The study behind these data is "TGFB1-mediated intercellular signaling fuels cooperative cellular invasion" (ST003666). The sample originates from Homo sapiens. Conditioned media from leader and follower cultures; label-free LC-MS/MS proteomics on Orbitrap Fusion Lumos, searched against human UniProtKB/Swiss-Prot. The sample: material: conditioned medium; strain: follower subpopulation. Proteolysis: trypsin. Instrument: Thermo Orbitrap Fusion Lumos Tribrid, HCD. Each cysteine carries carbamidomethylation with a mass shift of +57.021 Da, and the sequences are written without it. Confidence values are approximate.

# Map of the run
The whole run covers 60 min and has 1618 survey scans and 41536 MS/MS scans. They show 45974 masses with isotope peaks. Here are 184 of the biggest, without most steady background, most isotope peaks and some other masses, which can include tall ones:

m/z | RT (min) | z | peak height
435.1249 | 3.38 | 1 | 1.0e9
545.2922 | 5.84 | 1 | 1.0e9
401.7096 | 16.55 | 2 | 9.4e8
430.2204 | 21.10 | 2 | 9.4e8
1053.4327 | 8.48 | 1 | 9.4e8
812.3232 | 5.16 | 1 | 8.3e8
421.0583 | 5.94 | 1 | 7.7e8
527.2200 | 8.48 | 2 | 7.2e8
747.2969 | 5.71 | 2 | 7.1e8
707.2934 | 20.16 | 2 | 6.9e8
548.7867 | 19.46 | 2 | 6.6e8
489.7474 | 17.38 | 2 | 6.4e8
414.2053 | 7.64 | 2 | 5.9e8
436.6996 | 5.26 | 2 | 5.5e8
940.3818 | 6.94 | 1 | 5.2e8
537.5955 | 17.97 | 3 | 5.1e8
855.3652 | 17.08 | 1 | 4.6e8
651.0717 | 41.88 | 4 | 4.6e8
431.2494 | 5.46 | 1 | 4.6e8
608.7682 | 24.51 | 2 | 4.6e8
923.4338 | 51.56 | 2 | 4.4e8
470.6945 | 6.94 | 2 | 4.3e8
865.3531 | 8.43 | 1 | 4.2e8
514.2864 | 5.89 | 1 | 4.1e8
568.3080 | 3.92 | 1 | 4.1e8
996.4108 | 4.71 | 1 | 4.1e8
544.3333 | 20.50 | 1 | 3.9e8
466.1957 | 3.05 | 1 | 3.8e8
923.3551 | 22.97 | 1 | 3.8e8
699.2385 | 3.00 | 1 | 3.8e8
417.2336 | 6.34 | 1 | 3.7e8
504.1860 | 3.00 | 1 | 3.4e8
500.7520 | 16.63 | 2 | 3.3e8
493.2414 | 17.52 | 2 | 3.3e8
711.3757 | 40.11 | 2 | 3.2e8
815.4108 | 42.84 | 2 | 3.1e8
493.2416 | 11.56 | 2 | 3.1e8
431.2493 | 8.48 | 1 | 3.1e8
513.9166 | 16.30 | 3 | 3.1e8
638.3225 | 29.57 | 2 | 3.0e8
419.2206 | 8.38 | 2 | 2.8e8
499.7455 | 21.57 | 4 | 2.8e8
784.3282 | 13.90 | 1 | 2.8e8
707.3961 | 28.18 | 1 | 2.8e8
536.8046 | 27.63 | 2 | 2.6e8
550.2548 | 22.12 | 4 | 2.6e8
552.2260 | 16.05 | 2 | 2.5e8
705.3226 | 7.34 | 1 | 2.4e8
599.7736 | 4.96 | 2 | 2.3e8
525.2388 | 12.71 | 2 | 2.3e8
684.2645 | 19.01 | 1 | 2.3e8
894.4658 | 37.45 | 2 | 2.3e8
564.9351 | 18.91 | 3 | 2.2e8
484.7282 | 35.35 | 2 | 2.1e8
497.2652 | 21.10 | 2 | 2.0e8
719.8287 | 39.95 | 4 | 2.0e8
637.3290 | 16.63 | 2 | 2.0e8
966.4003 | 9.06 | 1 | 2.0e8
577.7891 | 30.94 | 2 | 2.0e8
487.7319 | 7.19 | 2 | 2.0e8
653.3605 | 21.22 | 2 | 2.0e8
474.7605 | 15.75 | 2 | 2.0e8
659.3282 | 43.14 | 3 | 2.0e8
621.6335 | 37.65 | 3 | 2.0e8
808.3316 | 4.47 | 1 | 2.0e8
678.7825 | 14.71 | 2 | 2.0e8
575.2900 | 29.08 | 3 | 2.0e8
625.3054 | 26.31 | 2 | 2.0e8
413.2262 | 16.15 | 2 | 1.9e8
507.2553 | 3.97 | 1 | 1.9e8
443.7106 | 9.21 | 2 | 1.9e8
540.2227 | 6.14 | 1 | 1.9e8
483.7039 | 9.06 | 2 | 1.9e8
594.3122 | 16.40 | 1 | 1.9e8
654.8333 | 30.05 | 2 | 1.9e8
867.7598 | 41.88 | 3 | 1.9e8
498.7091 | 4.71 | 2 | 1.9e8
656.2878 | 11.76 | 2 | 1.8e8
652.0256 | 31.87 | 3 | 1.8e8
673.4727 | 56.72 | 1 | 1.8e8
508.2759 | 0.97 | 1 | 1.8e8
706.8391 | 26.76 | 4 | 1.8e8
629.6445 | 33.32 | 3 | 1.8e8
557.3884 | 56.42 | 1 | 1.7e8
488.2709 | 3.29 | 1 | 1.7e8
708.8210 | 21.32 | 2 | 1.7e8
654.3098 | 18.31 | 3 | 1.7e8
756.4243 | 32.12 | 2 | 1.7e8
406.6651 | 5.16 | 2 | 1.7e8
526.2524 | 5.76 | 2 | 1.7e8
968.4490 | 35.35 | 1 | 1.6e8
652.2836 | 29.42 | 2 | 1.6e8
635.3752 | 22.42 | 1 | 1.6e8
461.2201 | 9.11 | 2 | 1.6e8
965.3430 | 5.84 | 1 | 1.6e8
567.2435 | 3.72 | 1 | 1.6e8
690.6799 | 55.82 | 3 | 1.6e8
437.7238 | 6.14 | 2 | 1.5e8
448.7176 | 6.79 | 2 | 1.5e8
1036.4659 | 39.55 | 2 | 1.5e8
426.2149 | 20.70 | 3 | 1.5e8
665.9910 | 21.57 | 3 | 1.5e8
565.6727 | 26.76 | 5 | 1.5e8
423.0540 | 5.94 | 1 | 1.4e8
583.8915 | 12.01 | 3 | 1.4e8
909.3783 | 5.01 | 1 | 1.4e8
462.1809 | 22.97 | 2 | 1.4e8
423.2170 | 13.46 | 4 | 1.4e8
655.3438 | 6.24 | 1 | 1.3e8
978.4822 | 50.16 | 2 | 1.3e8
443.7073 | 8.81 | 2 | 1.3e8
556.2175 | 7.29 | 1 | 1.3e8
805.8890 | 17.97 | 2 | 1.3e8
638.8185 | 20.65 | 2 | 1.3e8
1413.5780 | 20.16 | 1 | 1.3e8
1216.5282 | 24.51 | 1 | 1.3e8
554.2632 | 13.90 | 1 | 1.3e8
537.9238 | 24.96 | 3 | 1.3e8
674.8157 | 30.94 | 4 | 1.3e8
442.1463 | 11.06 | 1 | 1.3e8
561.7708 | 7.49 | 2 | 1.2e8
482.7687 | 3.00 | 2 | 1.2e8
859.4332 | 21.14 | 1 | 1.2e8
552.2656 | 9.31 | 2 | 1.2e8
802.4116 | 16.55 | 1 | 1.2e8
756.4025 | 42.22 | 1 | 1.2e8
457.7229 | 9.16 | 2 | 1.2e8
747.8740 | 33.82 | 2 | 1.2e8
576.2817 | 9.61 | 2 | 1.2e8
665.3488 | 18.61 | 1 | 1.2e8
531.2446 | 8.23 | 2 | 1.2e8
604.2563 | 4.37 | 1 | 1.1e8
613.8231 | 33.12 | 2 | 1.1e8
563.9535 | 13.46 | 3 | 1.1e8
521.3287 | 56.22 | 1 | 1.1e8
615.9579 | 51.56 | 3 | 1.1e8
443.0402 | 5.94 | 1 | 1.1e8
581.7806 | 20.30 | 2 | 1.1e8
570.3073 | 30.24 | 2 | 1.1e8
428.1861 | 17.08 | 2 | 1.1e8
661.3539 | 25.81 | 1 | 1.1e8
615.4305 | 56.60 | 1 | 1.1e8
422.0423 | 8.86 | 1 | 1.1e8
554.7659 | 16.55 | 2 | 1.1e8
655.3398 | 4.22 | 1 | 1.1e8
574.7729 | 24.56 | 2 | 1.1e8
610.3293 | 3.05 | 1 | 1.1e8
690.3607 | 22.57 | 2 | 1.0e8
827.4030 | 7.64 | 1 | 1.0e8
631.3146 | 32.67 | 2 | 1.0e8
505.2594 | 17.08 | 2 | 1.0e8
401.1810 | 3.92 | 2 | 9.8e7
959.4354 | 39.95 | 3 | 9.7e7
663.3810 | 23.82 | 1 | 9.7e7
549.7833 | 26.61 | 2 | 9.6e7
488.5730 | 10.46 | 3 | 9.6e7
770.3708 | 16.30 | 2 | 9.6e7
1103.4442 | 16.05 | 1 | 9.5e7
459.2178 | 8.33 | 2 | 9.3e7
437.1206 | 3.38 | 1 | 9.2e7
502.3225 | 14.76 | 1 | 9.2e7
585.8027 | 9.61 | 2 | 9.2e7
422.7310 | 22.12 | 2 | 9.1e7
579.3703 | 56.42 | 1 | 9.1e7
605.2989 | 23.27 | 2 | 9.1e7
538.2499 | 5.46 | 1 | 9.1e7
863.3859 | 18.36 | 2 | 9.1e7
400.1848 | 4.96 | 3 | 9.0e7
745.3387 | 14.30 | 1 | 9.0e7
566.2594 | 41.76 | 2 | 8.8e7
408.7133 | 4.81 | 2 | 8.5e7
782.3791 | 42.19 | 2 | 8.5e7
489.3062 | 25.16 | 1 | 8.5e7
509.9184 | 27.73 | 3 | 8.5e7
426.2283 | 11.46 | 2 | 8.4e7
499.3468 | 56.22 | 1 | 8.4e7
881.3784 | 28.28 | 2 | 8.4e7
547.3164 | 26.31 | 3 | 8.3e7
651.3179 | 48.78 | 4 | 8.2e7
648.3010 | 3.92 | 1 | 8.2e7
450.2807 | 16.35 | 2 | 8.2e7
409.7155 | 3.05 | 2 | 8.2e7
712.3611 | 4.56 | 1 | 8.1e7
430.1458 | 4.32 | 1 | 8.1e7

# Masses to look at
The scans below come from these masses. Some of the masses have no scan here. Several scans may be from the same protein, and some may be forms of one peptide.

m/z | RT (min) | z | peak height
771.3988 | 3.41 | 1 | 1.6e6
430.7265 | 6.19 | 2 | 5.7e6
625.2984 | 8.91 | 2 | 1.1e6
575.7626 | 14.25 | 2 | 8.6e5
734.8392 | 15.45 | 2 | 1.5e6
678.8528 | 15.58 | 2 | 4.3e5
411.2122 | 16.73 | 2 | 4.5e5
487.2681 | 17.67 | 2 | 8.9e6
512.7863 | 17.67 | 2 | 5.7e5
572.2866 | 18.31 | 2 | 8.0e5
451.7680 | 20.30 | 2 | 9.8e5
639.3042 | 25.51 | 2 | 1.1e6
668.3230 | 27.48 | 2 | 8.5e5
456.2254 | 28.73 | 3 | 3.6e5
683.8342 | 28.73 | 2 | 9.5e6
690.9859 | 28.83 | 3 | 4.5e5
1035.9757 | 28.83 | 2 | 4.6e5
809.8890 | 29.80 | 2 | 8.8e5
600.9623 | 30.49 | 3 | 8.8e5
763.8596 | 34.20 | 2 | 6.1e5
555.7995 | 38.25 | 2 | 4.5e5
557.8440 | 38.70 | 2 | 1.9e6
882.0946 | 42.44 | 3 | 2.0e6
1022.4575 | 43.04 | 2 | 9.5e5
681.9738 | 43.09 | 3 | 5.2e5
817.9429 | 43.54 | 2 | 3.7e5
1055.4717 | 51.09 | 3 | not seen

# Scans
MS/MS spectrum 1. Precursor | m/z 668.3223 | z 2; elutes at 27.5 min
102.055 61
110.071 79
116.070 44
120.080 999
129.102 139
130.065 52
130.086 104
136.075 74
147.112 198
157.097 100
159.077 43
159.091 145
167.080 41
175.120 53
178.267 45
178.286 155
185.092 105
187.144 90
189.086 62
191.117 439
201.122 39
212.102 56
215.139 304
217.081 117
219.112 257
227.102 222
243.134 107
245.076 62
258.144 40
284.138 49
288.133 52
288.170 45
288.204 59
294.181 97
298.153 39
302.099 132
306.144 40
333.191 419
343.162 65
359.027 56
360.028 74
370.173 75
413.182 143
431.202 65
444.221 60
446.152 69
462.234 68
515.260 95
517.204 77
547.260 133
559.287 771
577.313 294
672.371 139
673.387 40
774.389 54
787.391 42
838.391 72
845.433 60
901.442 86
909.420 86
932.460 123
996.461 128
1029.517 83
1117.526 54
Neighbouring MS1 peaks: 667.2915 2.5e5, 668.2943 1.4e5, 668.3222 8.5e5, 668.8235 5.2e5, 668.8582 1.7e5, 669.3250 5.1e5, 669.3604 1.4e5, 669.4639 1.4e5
Fragment annotation:
| m/z | ion |
|---|---|
| 102.055 | imm. E |
| 120.080 | imm. F |
| 129.102 | y1-H2O |
| 130.086 | y1-NH3 |
| 147.112 | y1 |
| 159.091 | imm. W |
| 215.139 | a2 |
| 243.134 | b2 |
| 294.181 | y2 |
| 370.173 | internal PSAN |
| 515.260 | y9-CH4SO²⁺ |
| 517.204 | internal PSANM[Oxidation] |
| 547.260 | y9²⁺ |
| 577.313 | y4 |
| 774.389 | y6-CH4SO |
| 838.391 | y6 |
| 845.433 | y7-CH4SO |
| 909.420 | y7 |
| 932.460 | y8-CH4SO |
| 996.461 | y8 |
| 1029.517 | y9-CH4SO |
Shortlist: {"LEPSANM[Oxidation]PWFK": "99%"}

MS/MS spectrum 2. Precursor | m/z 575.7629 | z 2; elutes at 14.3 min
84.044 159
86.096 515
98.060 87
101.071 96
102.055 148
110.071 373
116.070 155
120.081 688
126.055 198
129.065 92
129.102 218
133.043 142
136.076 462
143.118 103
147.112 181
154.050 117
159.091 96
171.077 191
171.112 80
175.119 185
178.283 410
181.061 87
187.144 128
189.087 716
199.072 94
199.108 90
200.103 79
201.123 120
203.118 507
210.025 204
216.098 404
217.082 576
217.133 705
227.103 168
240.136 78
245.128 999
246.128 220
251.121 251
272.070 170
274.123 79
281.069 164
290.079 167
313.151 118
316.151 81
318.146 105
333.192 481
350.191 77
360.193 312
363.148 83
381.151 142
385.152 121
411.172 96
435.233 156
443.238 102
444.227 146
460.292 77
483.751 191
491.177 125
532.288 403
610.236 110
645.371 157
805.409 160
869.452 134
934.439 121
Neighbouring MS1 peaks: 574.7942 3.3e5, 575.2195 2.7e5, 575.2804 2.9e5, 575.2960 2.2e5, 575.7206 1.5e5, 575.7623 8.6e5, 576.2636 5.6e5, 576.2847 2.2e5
Fragment annotation:
| m/z | ion |
|---|---|
| 84.044 | imm. E-H2O |
| 86.096 | imm. L/I |
| 101.071 | imm. Q |
| 102.055 | imm. E |
| 129.102 | y1-H2O |
| 133.043 | imm. C(cam) |
| 147.112 | y1 |
| 159.091 | imm. W |
| 189.087 | a2 |
| 199.072 | b2-H2O |
| 217.082 | b2 |
| 333.192 | y2 |
| 443.238 | y3-H2O |
| 444.227 | y3-NH3 |
| 532.288 | y4 |
| 645.371 | y5 |
| 805.409 | y6 |
| 934.439 | y7 |
Shortlist: {"SEECIAQWK": "99%"}

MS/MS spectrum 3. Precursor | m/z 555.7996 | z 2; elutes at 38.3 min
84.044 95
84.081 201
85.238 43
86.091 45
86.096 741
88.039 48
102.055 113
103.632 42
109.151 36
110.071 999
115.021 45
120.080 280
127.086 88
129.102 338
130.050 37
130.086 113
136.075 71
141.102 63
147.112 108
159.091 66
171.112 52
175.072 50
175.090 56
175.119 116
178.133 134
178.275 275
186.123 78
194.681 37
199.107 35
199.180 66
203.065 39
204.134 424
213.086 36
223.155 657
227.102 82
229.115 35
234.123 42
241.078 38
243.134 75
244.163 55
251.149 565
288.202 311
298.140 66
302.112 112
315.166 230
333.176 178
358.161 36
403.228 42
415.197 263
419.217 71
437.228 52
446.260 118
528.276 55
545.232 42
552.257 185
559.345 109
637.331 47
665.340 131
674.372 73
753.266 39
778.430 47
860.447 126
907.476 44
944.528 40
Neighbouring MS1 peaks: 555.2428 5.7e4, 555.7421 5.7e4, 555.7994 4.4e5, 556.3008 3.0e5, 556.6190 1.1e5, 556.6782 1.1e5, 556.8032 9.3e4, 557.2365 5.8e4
Fragment annotation:
| m/z | ion |
|---|---|
| 84.044 | imm. E-H2O |
| 84.081 | imm. K-NH3 |
| 86.096 | imm. L/I |
| 88.039 | imm. D |
| 102.055 | imm. E |
| 110.071 | imm. H |
| 129.102 | y1-H2O |
| 130.086 | y1-NH3 |
| 147.112 | y1 |
| 159.091 | imm. W |
| 186.123 | y2-H2O |
| 204.134 | y2 |
| 223.155 | a2 |
| 243.134 | internal LE |
| 251.149 | b2 |
| 302.112 | internal WD |
| 315.166 | y3-H2O |
| 333.176 | y3 |
| 415.197 | internal LWD |
| 419.217 | b3-H2O |
| 437.228 | b3 |
| 446.260 | y4 |
| 552.257 | b4 |
| 559.345 | y5 |
| 665.340 | b5 |
| 674.372 | y6 |
| 778.430 | b6 |
| 860.447 | y7 |
Shortlist: {"HLWDLLEGK": "99%"}

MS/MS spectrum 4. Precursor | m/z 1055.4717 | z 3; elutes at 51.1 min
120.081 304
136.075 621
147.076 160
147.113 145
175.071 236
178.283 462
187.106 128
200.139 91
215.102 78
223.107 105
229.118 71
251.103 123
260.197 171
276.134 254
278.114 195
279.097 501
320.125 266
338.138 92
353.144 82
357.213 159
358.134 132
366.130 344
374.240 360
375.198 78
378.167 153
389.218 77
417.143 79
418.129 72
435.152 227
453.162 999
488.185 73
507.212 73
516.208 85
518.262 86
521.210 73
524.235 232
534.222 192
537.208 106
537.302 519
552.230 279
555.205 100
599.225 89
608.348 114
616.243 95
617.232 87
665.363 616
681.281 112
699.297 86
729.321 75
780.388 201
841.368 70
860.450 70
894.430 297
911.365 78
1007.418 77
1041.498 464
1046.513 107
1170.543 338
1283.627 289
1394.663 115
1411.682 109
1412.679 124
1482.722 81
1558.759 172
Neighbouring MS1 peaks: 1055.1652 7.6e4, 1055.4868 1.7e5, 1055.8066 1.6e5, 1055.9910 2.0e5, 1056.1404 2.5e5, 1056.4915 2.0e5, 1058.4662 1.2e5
Fragment annotation:
| m/z | ion |
|---|---|
| 120.081 | imm. F |
| 136.075 | imm. Y |
| 147.113 | y1 |
| 260.197 | y2 |
| 378.167 | b3 |
| 665.363 | y5 |
| 860.450 | y14²⁺ |
Shortlist: {"ETFNM[Oxidation]YYFESDDQNGRNIKENQYIK as its M+2 isotope": "25%", "ETFN[Deamidated]M[Oxidation]YYFESDDQNGRNIKENQYIK as its M+1 isotope": "25%"}

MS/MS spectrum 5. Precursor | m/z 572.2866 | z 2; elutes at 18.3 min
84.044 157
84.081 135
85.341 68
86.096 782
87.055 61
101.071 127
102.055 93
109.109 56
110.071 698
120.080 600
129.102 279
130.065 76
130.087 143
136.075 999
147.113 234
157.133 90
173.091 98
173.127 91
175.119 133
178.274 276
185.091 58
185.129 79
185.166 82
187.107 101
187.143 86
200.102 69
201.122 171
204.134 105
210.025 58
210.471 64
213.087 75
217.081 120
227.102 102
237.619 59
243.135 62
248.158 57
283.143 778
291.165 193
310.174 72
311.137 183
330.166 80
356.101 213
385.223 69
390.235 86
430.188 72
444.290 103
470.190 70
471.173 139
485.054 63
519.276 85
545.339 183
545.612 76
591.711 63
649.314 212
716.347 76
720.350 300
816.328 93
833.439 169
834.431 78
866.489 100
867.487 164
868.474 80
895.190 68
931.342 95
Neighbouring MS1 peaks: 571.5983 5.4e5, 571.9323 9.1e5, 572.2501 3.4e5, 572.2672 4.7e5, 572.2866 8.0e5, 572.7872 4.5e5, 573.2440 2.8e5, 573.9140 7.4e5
Fragment annotation:
| m/z | ion |
|---|---|
| 84.081 | imm. K-NH3 |
| 86.096 | imm. L/I |
| 120.080 | imm. F |
| 129.102 | y1-H2O |
| 130.087 | y1-NH3 |
| 136.075 | imm. Y |
| 147.113 | y1 |
| 157.133 | internal IA-CO |
| 185.129 | internal IA |
| 187.107 | y2-NH3 |
| 204.134 | y2 |
| 283.143 | a2 |
| 291.165 | y3 |
| 311.137 | b2 |
| 390.235 | y4 |
| 649.314 | y7 |
| 720.350 | y8 |
| 833.439 | y9 |
Shortlist: {"FYIASGDVSGK": "99%"}

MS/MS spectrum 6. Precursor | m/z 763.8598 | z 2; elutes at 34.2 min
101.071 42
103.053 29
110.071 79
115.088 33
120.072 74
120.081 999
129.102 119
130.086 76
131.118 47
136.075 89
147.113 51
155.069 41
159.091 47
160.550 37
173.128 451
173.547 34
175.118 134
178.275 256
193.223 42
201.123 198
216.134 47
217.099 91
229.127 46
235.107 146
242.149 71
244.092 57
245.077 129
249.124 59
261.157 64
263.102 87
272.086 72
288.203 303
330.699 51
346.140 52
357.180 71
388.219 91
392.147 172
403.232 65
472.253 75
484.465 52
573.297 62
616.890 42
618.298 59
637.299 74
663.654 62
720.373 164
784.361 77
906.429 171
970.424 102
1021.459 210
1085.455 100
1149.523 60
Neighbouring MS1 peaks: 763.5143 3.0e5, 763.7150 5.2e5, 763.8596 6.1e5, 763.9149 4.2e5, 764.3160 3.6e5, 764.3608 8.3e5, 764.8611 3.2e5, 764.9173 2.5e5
Fragment annotation:
| m/z | ion |
|---|---|
| 101.071 | imm. Q |
| 120.081 | imm. F |
| 173.128 | a2 |
| 175.118 | y1 |
| 201.123 | b2 |
| 217.099 | internal FS-H2O |
| 235.107 | internal FS |
| 242.149 | internal LQ |
| 244.092 | internal QD |
| 288.203 | y2 |
| 403.232 | y3 |
| 573.297 | y5-CH4SO |
| 637.299 | y5 |
| 784.361 | y6 |
| 906.429 | y8-CH4SO |
| 970.424 | y8 |
| 1021.459 | y9-CH4SO |
| 1085.455 | y9 |
| 1149.523 | y10-CH4SO |
Shortlist: {"SLLQDGEFSM[Oxidation]DLR": "99%"}

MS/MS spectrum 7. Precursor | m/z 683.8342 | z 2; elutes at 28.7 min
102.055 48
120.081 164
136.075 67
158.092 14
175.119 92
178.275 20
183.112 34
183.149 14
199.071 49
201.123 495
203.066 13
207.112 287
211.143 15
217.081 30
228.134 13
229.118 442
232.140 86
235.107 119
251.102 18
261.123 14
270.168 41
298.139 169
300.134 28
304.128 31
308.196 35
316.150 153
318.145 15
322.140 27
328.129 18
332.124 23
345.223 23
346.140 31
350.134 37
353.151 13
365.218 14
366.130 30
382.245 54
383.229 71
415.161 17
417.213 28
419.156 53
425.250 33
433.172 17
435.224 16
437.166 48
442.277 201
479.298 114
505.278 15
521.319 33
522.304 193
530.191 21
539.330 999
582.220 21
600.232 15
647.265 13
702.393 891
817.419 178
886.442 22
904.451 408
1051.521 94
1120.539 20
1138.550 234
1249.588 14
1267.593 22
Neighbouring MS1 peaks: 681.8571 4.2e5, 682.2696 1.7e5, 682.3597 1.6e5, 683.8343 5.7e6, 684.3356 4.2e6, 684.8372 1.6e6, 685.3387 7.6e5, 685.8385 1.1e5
Fragment annotation:
| m/z | ion |
|---|---|
| 102.055 | imm. E |
| 120.081 | imm. F |
| 136.075 | imm. Y |
| 158.092 | y1-NH3 |
| 175.119 | y1 |
| 183.149 | internal PL-CO |
| 199.071 | internal ES-H2O |
| 201.123 | a2 |
| 203.066 | internal SD |
| 207.112 | internal SF-CO |
| 211.143 | internal PL |
| 217.081 | internal ES |
| 229.118 | b2 |
| 232.140 | y2 |
| 235.107 | internal SF |
| 261.123 | internal YP |
| 298.139 | b3-H2O |
| 304.128 | internal SFS-H2O |
| 308.196 | internal PPL |
| 316.150 | b3 |
| 322.140 | internal SFS |
| 332.124 | internal FSD-H2O |
| 345.223 | y3 |
| 350.134 | internal FSD |
| 365.218 | internal PPLG |
| 366.130 | internal SDY |
| 425.250 | y4-NH3 |
| 437.166 | internal SFSD |
| 442.277 | y4 |
| 522.304 | y5-NH3 |
| 539.330 | y5 |
| 647.265 | b6-H2O |
| 702.393 | y6 |
| 817.419 | y7 |
| 886.442 | y8-H2O |
| 904.451 | y8 |
| 1051.521 | y9 |
| 1120.539 | y10-H2O |
| 1138.550 | y10 |
| 1249.588 | y11-H2O |
| 1267.593 | y11 |
Shortlist: {"VESFSDYPPLGR": "99%"}

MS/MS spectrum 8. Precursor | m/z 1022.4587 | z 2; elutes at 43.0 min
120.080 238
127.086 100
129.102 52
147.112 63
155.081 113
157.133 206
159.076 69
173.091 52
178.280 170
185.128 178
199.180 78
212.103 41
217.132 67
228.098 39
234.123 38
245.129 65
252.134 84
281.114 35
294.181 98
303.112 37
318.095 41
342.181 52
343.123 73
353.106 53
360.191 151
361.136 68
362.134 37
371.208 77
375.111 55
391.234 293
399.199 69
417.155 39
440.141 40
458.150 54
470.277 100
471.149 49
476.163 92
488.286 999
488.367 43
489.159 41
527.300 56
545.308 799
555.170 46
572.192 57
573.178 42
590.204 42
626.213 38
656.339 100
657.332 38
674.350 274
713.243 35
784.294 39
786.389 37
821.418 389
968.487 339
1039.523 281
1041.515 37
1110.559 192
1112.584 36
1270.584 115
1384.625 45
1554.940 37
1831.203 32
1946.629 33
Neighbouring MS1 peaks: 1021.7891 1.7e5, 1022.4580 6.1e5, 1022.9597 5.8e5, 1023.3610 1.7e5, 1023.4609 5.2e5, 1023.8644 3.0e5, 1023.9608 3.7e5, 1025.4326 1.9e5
Fragment annotation:
| m/z | ion |
|---|---|
| 120.080 | imm. F |
| 127.086 | internal GP-CO |
| 129.102 | y1-H2O |
| 147.112 | y1 |
| 155.081 | internal GP |
| 157.133 | a2 |
| 159.076 | internal TG |
| 173.091 | internal AT |
| 185.128 | b2 |
| 217.132 | internal PF-CO |
| 245.129 | internal PF |
| 252.134 | internal GPP |
| 294.181 | y2 |
| 303.112 | internal CAA |
| 318.095 | internal SDD |
| 342.181 | internal PPF |
| 361.136 | internal TGSD |
| 375.111 | internal GSDD |
| 391.234 | y3 |
| 399.199 | internal GPPF |
| 417.155 | internal NCAA |
| 470.277 | y4-H2O |
| 488.286 | y4 |
| 545.308 | y5 |
| 656.339 | y6-H2O |
| 674.350 | y6 |
| 821.418 | y7 |
| 968.487 | y8 |
| 1039.523 | y9 |
| 1110.559 | y10 |
| 1270.584 | y11 |
| 1384.625 | y12 |
Shortlist: {"LATGSDDNCAAFFEGPPFK": "99%"}

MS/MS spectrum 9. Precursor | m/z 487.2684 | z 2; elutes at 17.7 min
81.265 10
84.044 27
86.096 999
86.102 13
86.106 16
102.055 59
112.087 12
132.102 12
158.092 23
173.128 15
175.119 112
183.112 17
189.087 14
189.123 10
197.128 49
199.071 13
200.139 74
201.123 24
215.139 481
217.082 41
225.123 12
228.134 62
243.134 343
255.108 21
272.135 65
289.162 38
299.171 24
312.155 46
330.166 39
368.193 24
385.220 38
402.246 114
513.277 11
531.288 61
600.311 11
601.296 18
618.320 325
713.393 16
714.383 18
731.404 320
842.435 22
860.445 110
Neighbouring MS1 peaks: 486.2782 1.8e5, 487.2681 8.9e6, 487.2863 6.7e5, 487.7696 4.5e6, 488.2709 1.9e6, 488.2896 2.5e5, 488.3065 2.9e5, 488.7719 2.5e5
Fragment annotation:
| m/z | ion |
|---|---|
| 84.044 | imm. E-H2O |
| 86.096 | imm. L/I |
| 102.055 | imm. E |
| 112.087 | imm. R-NH3 |
| 158.092 | y1-NH3 |
| 173.128 | internal IS-CO |
| 175.119 | y1 |
| 183.112 | internal IS-H2O |
| 189.087 | internal SE-CO |
| 199.071 | internal SE-H2O |
| 200.139 | internal LN-CO |
| 201.123 | internal IS |
| 215.139 | a2 |
| 217.082 | internal SE |
| 225.123 | b2-H2O |
| 228.134 | internal LN |
| 243.134 | b2 |
| 272.135 | y2-NH3 |
| 289.162 | y2 |
| 312.155 | internal EIS-H2O |
| 330.166 | internal EIS |
| 385.220 | y3-NH3 |
| 402.246 | y3 |
| 513.277 | y4-H2O |
| 531.288 | y4 |
| 600.311 | y5-H2O |
| 601.296 | y5-NH3 |
| 618.320 | y5 |
| 713.393 | y6-H2O |
| 714.383 | y6-NH3 |
| 731.404 | y6 |
| 842.435 | y7-H2O |
| 860.445 | y7 |
Shortlist: {"IEISELNR": "99%"}

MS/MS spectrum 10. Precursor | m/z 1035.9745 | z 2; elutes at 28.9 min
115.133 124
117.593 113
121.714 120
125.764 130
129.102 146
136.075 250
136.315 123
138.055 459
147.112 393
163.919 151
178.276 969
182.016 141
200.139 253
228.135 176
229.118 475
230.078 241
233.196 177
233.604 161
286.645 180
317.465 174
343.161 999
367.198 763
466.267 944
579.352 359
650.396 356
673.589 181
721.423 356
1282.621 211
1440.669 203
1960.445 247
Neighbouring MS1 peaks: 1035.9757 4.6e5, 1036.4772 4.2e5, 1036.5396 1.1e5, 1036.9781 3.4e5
Fragment annotation:
| m/z | ion |
|---|---|
| 129.102 | y1-H2O |
| 136.075 | imm. Y |
| 147.112 | y1 |
| 200.139 | internal NL-CO |
| 228.135 | internal NL |
| 229.118 | b2 |
| 230.078 | internal DN |
| 343.161 | b3 |
| 367.198 | y3 |
| 466.267 | y4 |
| 579.352 | y5 |
| 650.396 | y6 |
| 721.423 | y7 |
| 1282.621 | y12 |
Shortlist: {"IDNLM[Oxidation]ADGTCQDAAIVGYK": "99%"}

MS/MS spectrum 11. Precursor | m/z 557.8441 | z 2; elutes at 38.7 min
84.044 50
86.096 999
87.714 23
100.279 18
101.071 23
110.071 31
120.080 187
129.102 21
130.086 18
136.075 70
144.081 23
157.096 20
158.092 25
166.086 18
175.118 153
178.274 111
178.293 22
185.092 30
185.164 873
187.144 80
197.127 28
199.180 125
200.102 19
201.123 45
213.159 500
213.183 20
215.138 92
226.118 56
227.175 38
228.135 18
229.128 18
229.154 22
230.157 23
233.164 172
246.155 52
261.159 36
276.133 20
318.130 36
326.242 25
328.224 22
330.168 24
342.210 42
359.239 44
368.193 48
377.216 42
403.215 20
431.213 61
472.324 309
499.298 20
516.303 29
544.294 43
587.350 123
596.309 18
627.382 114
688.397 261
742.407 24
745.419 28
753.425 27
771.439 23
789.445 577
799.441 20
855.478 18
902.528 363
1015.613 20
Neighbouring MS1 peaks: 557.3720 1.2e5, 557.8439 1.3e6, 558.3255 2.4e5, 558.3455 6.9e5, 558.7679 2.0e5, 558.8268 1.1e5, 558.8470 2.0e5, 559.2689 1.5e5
Fragment annotation:
| m/z | ion |
|---|---|
| 86.096 | imm. L/I |
| 158.092 | y1-NH3 |
| 175.118 | y1 |
| 185.164 | a2 |
| 187.144 | internal IT-CO |
| 197.127 | internal IT-H2O |
| 199.180 | internal LI-CO |
| 213.159 | b2 |
| 215.138 | internal IT |
| 227.175 | internal LI |
| 229.128 | y2-NH3 |
| 246.155 | y2 |
| 318.130 | internal TTD |
| 326.242 | b3 |
| 328.224 | internal LIT |
| 330.168 | internal TDL |
| 342.210 | y3-NH3 |
| 359.239 | y3 |
| 431.213 | internal ITTD |
| 472.324 | y4 |
| 587.350 | y5 |
| 688.397 | y6 |
| 771.439 | y7-H2O |
| 789.445 | y7 |
| 902.528 | y8 |
| 1015.613 | y9 |
Shortlist: {"VLITTDLLAR": "99%"}

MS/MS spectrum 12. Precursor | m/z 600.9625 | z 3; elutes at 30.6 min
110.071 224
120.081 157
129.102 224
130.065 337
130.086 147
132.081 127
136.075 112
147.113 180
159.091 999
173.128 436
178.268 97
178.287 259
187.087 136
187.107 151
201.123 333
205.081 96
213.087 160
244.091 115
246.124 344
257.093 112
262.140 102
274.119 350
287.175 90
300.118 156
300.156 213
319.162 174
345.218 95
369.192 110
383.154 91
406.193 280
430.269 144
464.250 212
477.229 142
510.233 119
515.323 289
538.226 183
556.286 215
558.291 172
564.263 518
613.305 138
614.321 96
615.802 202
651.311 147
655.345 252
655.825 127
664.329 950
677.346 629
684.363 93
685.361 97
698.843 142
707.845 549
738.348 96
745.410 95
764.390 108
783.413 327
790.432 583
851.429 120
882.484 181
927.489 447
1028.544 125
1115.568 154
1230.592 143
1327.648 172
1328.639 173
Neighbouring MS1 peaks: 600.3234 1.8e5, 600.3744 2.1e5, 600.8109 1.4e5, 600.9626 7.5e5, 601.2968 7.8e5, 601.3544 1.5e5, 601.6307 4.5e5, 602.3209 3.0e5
Fragment annotation:
| m/z | ion |
|---|---|
| 110.071 | imm. H |
| 129.102 | y1-H2O |
| 130.086 | y1-NH3 |
| 147.113 | y1 |
| 159.091 | imm. W |
| 173.128 | a2 |
| 201.123 | b2 |
| 213.087 | internal PD |
| 262.140 | y2 |
| 274.119 | y6-NH3²⁺ |
| 300.118 | internal SPD |
| 319.162 | y3 |
| 369.192 | b3-H2O |
| 406.193 | y4 |
| 464.250 | y9²⁺ |
| 477.229 | y5 |
| 538.226 | internal PDSTH |
| 558.291 | y11²⁺ |
| 564.263 | y6 |
| 615.802 | y12²⁺ |
| 651.311 | internal PDSTHL |
| 664.329 | y13²⁺ |
| 677.346 | y7 |
| 698.843 | y14-H2O²⁺ |
| 707.845 | y14²⁺ |
| 790.432 | y8 |
| 927.489 | y9 |
| 1028.544 | y10 |
| 1115.568 | y11 |
| 1230.592 | y12 |
| 1327.648 | y13 |
Shortlist: {"ISWSPDSTHLLSASGDK": "99%"}

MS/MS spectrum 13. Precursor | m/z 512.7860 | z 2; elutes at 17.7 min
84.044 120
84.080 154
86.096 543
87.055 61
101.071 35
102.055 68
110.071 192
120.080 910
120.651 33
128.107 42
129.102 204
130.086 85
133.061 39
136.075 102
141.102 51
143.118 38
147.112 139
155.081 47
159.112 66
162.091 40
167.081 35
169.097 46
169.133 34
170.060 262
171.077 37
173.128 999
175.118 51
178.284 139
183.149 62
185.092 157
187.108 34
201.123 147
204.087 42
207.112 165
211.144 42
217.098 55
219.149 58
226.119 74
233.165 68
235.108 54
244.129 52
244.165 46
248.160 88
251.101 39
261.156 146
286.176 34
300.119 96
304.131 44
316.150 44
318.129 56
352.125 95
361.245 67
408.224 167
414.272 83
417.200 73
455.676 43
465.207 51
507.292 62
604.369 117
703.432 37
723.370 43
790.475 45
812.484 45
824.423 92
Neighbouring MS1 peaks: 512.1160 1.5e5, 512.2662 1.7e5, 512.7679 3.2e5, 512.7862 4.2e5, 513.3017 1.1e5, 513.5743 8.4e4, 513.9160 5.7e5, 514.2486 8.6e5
Fragment annotation:
| m/z | ion |
|---|---|
| 84.080 | imm. K-NH3 |
| 86.096 | imm. L/I |
| 120.080 | imm. F |
| 129.102 | y1-H2O |
| 130.086 | y1-NH3 |
| 147.112 | y1 |
| 207.112 | a2 |
| 217.098 | b2-H2O |
| 226.119 | internal SVG-H2O |
| 235.108 | b2 |
| 244.129 | internal SVG |
| 248.160 | y2 |
| 304.131 | b3-H2O |
| 361.245 | y3 |
| 604.369 | y6 |
| 703.432 | y7 |
| 790.475 | y8 |
Shortlist: {"FSSVGSVITK": "90%"}

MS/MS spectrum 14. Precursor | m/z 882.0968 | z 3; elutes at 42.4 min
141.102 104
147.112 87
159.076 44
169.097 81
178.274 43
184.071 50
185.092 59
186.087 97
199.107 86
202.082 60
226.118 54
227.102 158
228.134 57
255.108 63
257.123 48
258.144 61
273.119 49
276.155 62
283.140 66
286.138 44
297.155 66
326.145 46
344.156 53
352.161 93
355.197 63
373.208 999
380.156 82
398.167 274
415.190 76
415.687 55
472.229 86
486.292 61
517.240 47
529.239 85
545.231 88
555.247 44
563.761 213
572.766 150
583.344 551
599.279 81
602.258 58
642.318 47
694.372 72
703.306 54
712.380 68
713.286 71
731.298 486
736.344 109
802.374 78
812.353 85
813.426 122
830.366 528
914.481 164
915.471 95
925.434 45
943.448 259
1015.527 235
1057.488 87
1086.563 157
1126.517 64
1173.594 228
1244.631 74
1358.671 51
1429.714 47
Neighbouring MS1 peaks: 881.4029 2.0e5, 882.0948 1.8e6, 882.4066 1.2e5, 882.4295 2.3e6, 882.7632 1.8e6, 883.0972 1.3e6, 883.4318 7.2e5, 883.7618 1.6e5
Fragment annotation:
| m/z | ion |
|---|---|
| 141.102 | a2 |
| 147.112 | y1 |
| 159.076 | internal SA |
| 169.097 | b2 |
| 184.071 | internal NS-H2O |
| 186.087 | internal AN |
| 199.107 | internal EP-CO |
| 202.082 | internal NS |
| 226.118 | b3 |
| 227.102 | internal EP |
| 228.134 | internal LN |
| 255.108 | internal NSA-H2O |
| 257.123 | internal AAN |
| 258.144 | y2-H2O |
| 273.119 | internal NSA |
| 276.155 | y2 |
| 283.140 | b4 |
| 286.138 | internal GEV |
| 344.156 | internal NSAA |
| 355.197 | y3-H2O |
| 373.208 | y3 |
| 380.156 | b5-H2O |
| 398.167 | b5 |
| 486.292 | y4 |
| 517.240 | a6 |
| 545.231 | b6 |
| 583.344 | y5 |
| 602.258 | b7 |
| 694.372 | y6-H2O |
| 703.306 | a8 |
| 712.380 | y6 |
| 713.286 | b8-H2O |
| 731.298 | b8 |
| 802.374 | a9 |
| 812.353 | b9-H2O |
| 813.426 | y7 |
| 830.366 | b9 |
| 914.481 | y8 |
| 925.434 | b10-H2O |
| 943.448 | b10 |
| 1015.527 | y9 |
| 1057.488 | b11 |
| 1086.563 | y10 |
| 1126.517 | b12-H2O |
| 1173.594 | y11 |
| 1244.631 | y12 |
| 1358.671 | y13 |
| 1429.714 | y14 |
Shortlist: {"PAGGDFGEVLNSAANASATTTEPLPEK": "99%"}

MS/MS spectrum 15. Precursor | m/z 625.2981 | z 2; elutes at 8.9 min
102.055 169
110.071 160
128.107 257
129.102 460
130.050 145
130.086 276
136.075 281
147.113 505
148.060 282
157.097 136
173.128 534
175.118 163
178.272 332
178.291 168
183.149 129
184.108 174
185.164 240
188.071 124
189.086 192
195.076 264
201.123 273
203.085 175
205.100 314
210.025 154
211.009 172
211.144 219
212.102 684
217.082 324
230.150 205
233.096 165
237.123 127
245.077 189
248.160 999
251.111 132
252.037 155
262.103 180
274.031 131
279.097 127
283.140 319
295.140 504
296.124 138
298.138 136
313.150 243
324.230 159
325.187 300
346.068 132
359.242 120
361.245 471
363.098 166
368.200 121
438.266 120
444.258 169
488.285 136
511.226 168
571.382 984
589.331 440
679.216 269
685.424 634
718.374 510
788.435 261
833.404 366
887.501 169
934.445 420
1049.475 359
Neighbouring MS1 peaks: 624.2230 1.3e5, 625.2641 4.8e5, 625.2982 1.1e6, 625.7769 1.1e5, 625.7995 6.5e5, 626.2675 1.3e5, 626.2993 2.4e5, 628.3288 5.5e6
Fragment annotation:
| m/z | ion |
|---|---|
| 102.055 | imm. E |
| 173.128 | a2 |
| 175.118 | y1 |
| 201.123 | b2 |
| 298.138 | b3-H2O |
| 359.242 | y3 |
| 488.285 | y4 |
| 589.331 | y5 |
| 718.374 | y6 |
| 833.404 | y7 |
| 934.445 | y8 |
| 1049.475 | y9 |
Shortlist: {"VTDTDETELAR": "99%"}

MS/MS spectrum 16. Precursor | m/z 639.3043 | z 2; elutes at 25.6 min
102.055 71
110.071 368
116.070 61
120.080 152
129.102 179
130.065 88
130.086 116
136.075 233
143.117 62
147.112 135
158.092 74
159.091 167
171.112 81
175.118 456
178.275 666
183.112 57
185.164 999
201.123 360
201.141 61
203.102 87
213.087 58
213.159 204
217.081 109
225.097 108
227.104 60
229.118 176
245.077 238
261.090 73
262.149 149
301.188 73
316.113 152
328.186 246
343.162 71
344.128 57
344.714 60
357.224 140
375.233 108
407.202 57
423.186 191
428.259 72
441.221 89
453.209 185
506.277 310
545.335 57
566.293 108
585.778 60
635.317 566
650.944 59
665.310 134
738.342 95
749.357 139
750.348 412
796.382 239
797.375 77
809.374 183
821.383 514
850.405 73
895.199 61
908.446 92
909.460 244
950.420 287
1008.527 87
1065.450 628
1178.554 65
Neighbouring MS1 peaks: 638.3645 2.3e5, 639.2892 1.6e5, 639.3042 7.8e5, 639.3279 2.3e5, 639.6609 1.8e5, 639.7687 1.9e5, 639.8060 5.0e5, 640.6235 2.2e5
Fragment annotation:
| m/z | ion |
|---|---|
| 102.055 | imm. E |
| 158.092 | y1-NH3 |
| 175.118 | y1 |
| 183.112 | internal LS-H2O |
| 185.164 | a2 |
| 201.123 | internal LS |
| 213.159 | b2 |
| 217.081 | internal DE-CO |
| 229.118 | internal LD |
| 245.077 | internal DE |
| 261.090 | internal EM |
| 262.149 | y2 |
| 316.113 | internal DEA |
| 328.186 | b3 |
| 357.224 | y3-H2O |
| 375.233 | y3 |
| 506.277 | y4 |
| 635.317 | y5 |
| 750.348 | y6 |
| 821.383 | y7 |
| 950.420 | y8 |
| 1065.450 | y9 |
| 1178.554 | y10 |
Shortlist: {"VLDEADEMLSR": "99%"}

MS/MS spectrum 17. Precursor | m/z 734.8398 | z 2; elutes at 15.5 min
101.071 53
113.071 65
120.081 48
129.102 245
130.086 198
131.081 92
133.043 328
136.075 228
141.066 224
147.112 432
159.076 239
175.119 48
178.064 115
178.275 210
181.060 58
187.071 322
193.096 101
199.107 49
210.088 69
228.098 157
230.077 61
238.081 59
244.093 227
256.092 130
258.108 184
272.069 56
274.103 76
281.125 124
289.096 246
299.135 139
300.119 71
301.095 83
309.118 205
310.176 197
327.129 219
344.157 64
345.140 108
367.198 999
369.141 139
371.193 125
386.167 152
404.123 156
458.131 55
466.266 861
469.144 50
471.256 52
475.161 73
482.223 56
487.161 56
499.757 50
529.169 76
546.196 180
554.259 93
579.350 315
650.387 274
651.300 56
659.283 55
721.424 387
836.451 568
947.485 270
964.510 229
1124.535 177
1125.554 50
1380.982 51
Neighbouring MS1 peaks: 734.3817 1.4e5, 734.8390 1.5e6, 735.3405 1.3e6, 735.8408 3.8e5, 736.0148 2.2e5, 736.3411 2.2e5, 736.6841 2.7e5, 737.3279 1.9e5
Against scan 10, the neutral mass is about 602.27 Da lighter. Shared peaks include that scan's y1, y3, y4, y5, y6 and y7.
Fragment annotation:
| m/z | ion |
|---|---|
| 101.071 | imm. Q |
| 129.102 | y1-H2O |
| 130.086 | y1-NH3 |
| 133.043 | imm. C(cam) |
| 136.075 | imm. Y |
| 147.112 | y1 |
| 159.076 | a2 |
| 187.071 | b2 |
| 244.093 | b3 |
| 256.092 | internal DGT-H2O |
| 258.108 | internal DAA |
| 274.103 | internal DGT |
| 289.096 | internal CQ |
| 310.176 | y2 |
| 327.129 | b4-H2O |
| 345.140 | b4 |
| 367.198 | y3 |
| 371.193 | internal DAAI |
| 386.167 | internal QDAA |
| 404.123 | internal CQD |
| 466.266 | y4 |
| 475.161 | internal CQDA |
| 487.161 | b5-H2O |
| 554.259 | y10-NH3²⁺ |
| 579.350 | y5 |
| 650.387 | y6 |
| 721.424 | y7 |
| 836.451 | y8 |
| 947.485 | y9-NH3 |
| 964.510 | y9 |
| 1124.535 | y10 |
Shortlist: {"ADGTCQDAAIVGYK": "99%"}

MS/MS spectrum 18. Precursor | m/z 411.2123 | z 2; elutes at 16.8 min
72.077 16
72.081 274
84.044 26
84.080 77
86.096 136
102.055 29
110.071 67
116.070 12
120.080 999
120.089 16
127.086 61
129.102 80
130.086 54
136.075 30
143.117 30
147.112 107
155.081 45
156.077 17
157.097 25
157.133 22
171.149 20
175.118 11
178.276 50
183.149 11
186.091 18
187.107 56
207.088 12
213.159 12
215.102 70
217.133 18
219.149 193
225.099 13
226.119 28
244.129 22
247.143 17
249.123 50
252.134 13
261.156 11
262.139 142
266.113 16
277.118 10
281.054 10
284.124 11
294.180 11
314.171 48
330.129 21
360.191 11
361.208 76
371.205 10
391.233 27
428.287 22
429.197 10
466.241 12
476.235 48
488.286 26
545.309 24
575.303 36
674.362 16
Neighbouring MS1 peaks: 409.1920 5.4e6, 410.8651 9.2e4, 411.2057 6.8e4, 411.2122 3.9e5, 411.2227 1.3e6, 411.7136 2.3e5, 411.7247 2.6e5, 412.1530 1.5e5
Against scan 8, the neutral mass is about 1222.49 Da lighter. Recurring here: that scan's y1, y2, y3, y4 and y5.
Fragment annotation:
| m/z | ion |
|---|---|
| 84.044 | imm. E-H2O |
| 84.080 | imm. K-NH3 |
| 102.055 | imm. E |
| 120.080 | imm. F |
| 129.102 | y1-H2O |
| 130.086 | y1-NH3 |
| 147.112 | y1 |
| 249.123 | a2 |
| 252.134 | internal GPP |
| 266.113 | internal EGP-H2O |
| 277.118 | b2 |
| 284.124 | internal EGP |
| 294.180 | y2 |
| 391.233 | y3 |
| 488.286 | y4 |
| 545.309 | y5 |
Shortlist: {"FEGPPFK": "90%"}

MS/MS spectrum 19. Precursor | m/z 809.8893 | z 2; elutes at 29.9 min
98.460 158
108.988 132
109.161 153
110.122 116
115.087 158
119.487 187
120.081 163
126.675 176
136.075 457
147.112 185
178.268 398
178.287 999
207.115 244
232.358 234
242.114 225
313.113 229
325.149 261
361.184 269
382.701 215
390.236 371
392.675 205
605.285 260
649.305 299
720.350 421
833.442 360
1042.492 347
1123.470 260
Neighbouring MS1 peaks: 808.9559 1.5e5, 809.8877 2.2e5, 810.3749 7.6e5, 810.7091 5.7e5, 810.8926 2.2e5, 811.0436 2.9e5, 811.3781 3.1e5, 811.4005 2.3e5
Compared with scan 5, the neutral mass is about 475.21 Da heavier. The peaks in common include scan 5's y1, y4, y7, y8 and y9.
Fragment annotation:
| m/z | ion |
|---|---|
| 120.081 | imm. F |
| 136.075 | imm. Y |
| 147.112 | y1 |
| 207.115 | a2 |
| 242.114 | internal PSG |
| 390.236 | y4 |
| 649.305 | y7 |
| 720.350 | y8 |
| 833.442 | y9 |
Shortlist: {"YAPSGFYIASGDVSGK": "90%"}

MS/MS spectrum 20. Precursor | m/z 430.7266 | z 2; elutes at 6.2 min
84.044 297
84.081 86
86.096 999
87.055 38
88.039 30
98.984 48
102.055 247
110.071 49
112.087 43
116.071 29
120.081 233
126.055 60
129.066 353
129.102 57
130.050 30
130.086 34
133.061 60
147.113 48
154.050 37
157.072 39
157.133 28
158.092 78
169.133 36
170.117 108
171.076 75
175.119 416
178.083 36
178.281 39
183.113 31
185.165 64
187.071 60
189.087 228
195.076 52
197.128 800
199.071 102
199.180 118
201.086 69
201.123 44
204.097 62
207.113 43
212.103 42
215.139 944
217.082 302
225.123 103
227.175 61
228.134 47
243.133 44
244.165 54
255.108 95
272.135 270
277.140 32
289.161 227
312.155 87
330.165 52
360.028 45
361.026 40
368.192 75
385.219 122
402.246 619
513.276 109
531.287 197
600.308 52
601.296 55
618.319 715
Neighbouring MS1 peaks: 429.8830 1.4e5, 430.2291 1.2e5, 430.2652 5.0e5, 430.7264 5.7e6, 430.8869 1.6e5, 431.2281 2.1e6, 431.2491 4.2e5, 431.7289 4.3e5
Relative to scan 9, this peptide measures about 113.08 Da lighter. Shared peaks include that scan's y1, y2, y3, y4 and y5.
Fragment annotation:
| m/z | ion |
|---|---|
| 84.044 | imm. E-H2O |
| 86.096 | imm. L/I |
| 87.055 | imm. N |
| 102.055 | a1 |
| 112.087 | imm. R-NH3 |
| 158.092 | y1-NH3 |
| 175.119 | y1 |
| 183.113 | internal IS-H2O |
| 189.087 | internal SE-CO |
| 199.071 | internal SE-H2O |
| 201.123 | internal IS |
| 215.139 | a2 |
| 217.082 | internal SE |
| 225.123 | b2-H2O |
| 228.134 | internal LN |
| 243.133 | b2 |
| 272.135 | y2-NH3 |
| 289.161 | y2 |
| 312.155 | b3-H2O |
| 330.165 | b3 |
| 385.219 | y3-NH3 |
| 402.246 | y3 |
| 513.276 | y4-H2O |
| 531.287 | y4 |
| 600.308 | y5-H2O |
| 601.296 | y5-NH3 |
| 618.319 | y5 |
Shortlist: {"EISELNR": "99%"}

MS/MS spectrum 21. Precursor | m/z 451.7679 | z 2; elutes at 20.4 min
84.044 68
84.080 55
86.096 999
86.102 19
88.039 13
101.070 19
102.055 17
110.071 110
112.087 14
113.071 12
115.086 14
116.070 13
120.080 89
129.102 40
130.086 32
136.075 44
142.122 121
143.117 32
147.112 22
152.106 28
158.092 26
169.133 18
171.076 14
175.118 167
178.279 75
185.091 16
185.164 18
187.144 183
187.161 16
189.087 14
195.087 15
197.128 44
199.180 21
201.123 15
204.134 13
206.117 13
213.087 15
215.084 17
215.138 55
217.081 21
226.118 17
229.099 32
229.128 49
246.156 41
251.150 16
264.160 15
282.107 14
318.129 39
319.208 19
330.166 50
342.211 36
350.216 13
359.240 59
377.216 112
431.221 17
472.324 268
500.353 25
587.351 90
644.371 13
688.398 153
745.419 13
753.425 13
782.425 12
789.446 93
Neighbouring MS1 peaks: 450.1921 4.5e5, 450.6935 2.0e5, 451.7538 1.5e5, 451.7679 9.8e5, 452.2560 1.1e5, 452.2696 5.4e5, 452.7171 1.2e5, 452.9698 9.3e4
Compared with scan 11, the neutral mass is about 212.15 Da lighter. The peaks in common include that scan's y1, y2, y3, y4, y5, y6 and y7.
Fragment annotation:
| m/z | ion |
|---|---|
| 86.096 | imm. L/I |
| 88.039 | imm. D |
| 112.087 | imm. R-NH3 |
| 158.092 | y1-NH3 |
| 175.118 | y1 |
| 187.144 | a2 |
| 189.087 | internal TD-CO |
| 197.128 | b2-H2O |
| 215.138 | b2 |
| 217.081 | internal TD |
| 229.128 | y2-NH3 |
| 246.156 | y2 |
| 318.129 | internal TTD |
| 330.166 | internal TDL |
| 342.211 | y3-NH3 |
| 359.240 | y3 |
| 472.324 | y4 |
| 587.351 | y5 |
| 688.398 | y6 |
| 789.446 | y7 |
Shortlist: {"ITTDLLAR": "99%"}

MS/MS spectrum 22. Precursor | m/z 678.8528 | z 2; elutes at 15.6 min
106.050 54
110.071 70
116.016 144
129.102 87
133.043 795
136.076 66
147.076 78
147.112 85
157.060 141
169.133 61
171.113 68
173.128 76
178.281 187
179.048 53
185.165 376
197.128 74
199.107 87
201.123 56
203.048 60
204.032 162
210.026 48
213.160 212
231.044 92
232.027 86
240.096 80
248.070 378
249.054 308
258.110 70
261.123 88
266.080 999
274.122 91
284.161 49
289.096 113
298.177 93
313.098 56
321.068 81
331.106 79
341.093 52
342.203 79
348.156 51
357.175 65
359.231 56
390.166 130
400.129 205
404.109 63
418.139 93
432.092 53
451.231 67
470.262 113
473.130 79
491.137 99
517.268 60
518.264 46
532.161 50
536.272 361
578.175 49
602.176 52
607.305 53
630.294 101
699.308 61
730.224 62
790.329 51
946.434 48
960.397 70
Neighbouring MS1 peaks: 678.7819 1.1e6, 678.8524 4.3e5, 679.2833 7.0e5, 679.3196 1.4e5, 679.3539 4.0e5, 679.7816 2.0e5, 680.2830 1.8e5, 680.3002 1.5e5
Fragment annotation:
| m/z | ion |
|---|---|
| 147.076 | y1 |
| 171.113 | a2 |
| 199.107 | b2 |
| 298.177 | b3 |
| 517.268 | y5 |
| 946.434 | y9 |
Shortlist: {"TPVIDADKPVSSQ": "30%"}

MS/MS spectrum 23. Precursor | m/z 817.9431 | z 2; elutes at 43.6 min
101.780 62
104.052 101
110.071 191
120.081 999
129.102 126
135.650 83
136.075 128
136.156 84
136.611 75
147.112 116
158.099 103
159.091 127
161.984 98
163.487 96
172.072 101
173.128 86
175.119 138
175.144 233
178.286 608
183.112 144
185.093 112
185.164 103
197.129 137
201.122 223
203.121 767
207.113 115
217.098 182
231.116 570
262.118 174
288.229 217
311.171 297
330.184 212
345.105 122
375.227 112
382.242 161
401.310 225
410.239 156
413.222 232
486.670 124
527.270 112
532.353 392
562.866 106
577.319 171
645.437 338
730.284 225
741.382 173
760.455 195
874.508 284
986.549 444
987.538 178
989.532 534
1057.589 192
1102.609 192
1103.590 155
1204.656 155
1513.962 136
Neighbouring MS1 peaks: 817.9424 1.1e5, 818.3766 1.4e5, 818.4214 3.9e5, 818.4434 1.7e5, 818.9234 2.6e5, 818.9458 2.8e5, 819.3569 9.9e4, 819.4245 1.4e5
Fragment annotation:
| m/z | ion |
|---|---|
| 104.052 | imm. M |
| 120.081 | imm. F |
| 129.102 | y1-H2O |
| 147.112 | y1 |
| 203.121 | a2 |
| 231.116 | b2 |
| 311.171 | internal PVN |
| 330.184 | b3 |
| 375.227 | y3 |
| 410.239 | internal PVNV |
| 413.222 | b4-H2O |
| 577.319 | y5 |
| 986.549 | y9 |
| 1057.589 | y10 |
| 1204.656 | y11 |
Shortlist: {"MVVTFAPVNVTTEVK": "99%"}

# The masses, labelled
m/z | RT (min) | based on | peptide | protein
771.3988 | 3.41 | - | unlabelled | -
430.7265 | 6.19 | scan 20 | EISELNR | KRT1 (or a close relative), a contaminant
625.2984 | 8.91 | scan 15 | VTDTDETELAR | EIF2S1
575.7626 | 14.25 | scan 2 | SEECIAQWK | YARS1
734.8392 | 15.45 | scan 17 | ADGTCQDAAIVGYK | PFN1
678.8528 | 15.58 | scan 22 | TPVIDADKPVSSQ (only a guess) | DYNC1H1, if the peptide is right
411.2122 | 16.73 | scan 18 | FEGPPFK | WDR1
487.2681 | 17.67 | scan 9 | IEISELNR | KRT1 (or a close relative), a contaminant
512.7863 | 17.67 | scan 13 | FSSVGSVITK | TPD52
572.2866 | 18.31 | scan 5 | FYIASGDVSGK | WDR1
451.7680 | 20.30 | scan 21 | ITTDLLAR | EIF4A1 (or a close relative)
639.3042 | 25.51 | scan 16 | VLDEADEMLSR | EIF4A1 (or a close relative)
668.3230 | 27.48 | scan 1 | LEPSANM[Oxidation]PWFK | EEF1A1 (or a close relative)
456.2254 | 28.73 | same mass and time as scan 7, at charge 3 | VESFSDYPPLGR | EEF1A1 (or a close relative)
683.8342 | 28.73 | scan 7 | VESFSDYPPLGR | EEF1A1 (or a close relative)
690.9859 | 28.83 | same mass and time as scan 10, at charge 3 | IDNLM[Oxidation]ADGTCQDAAIVGYK | PFN1
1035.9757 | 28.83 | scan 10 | IDNLM[Oxidation]ADGTCQDAAIVGYK | PFN1
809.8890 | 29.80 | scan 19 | YAPSGFYIASGDVSGK | WDR1
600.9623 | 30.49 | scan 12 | ISWSPDSTHLLSASGDK | WDR1
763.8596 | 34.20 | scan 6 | SLLQDGEFSM[Oxidation]DLR | PFN1
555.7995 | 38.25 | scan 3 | HLWDLLEGK | CAPRIN1
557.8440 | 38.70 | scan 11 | VLITTDLLAR | EIF4A1 (or a close relative)
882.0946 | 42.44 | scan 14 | PAGGDFGEVLNSAANASATTTEPLPEK | TPD52
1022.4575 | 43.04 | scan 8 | LATGSDDNCAAFFEGPPFK | WDR1
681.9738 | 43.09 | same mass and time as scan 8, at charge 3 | LATGSDDNCAAFFEGPPFK | WDR1
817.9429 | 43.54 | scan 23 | MVVTFAPVNVTTEVK | EEF1A1 (or a close relative)
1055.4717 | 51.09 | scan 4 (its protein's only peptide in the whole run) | ETFNM[Oxidation]YYFESDDQNGRNIKENQYIK as its M+2 isotope (only a guess) | EPHA5, if the peptide is right (rests on one peptide)

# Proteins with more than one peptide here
- Scans 1, 7 and 23: 3 peptides of Elongation factor 1-alpha 1 (EEF1A1, P68104). These scans cover residues 202-212, 276-290 and 412-423 of its 462 residues. Each could also come from a close relative.
- Scans 5, 8, 12, 18 and 19: 5 peptides of WD repeat-containing protein 1 (WDR1, O75083). These scans cover residues 66-81, 162-180 and 240-256 of its 606 residues.
- Scans 6, 10 and 17: 3 peptides of Profilin-1 (PFN1, P07737). These scans cover residues 8-26 and 77-89 of its 140 residues.
- Scans 9 and 20: 2 peptides of Keratin, type II cytoskeletal 1 (KRT1, P04264), a common contaminant. These scans cover residues 396-403 of its 644 residues. Each could also come from a close relative.
- Scans 11, 16 and 21: 3 peptides of Eukaryotic initiation factor 4A-I (EIF4A1, P60842). These scans cover residues 180-190 and 325-334 of its 406 residues. Each could also come from a close relative.
- Scans 13 and 14: 2 peptides of Tumor protein D52 (TPD52, P55327). These scans cover residues 154-163 and 193-219 of its 224 residues.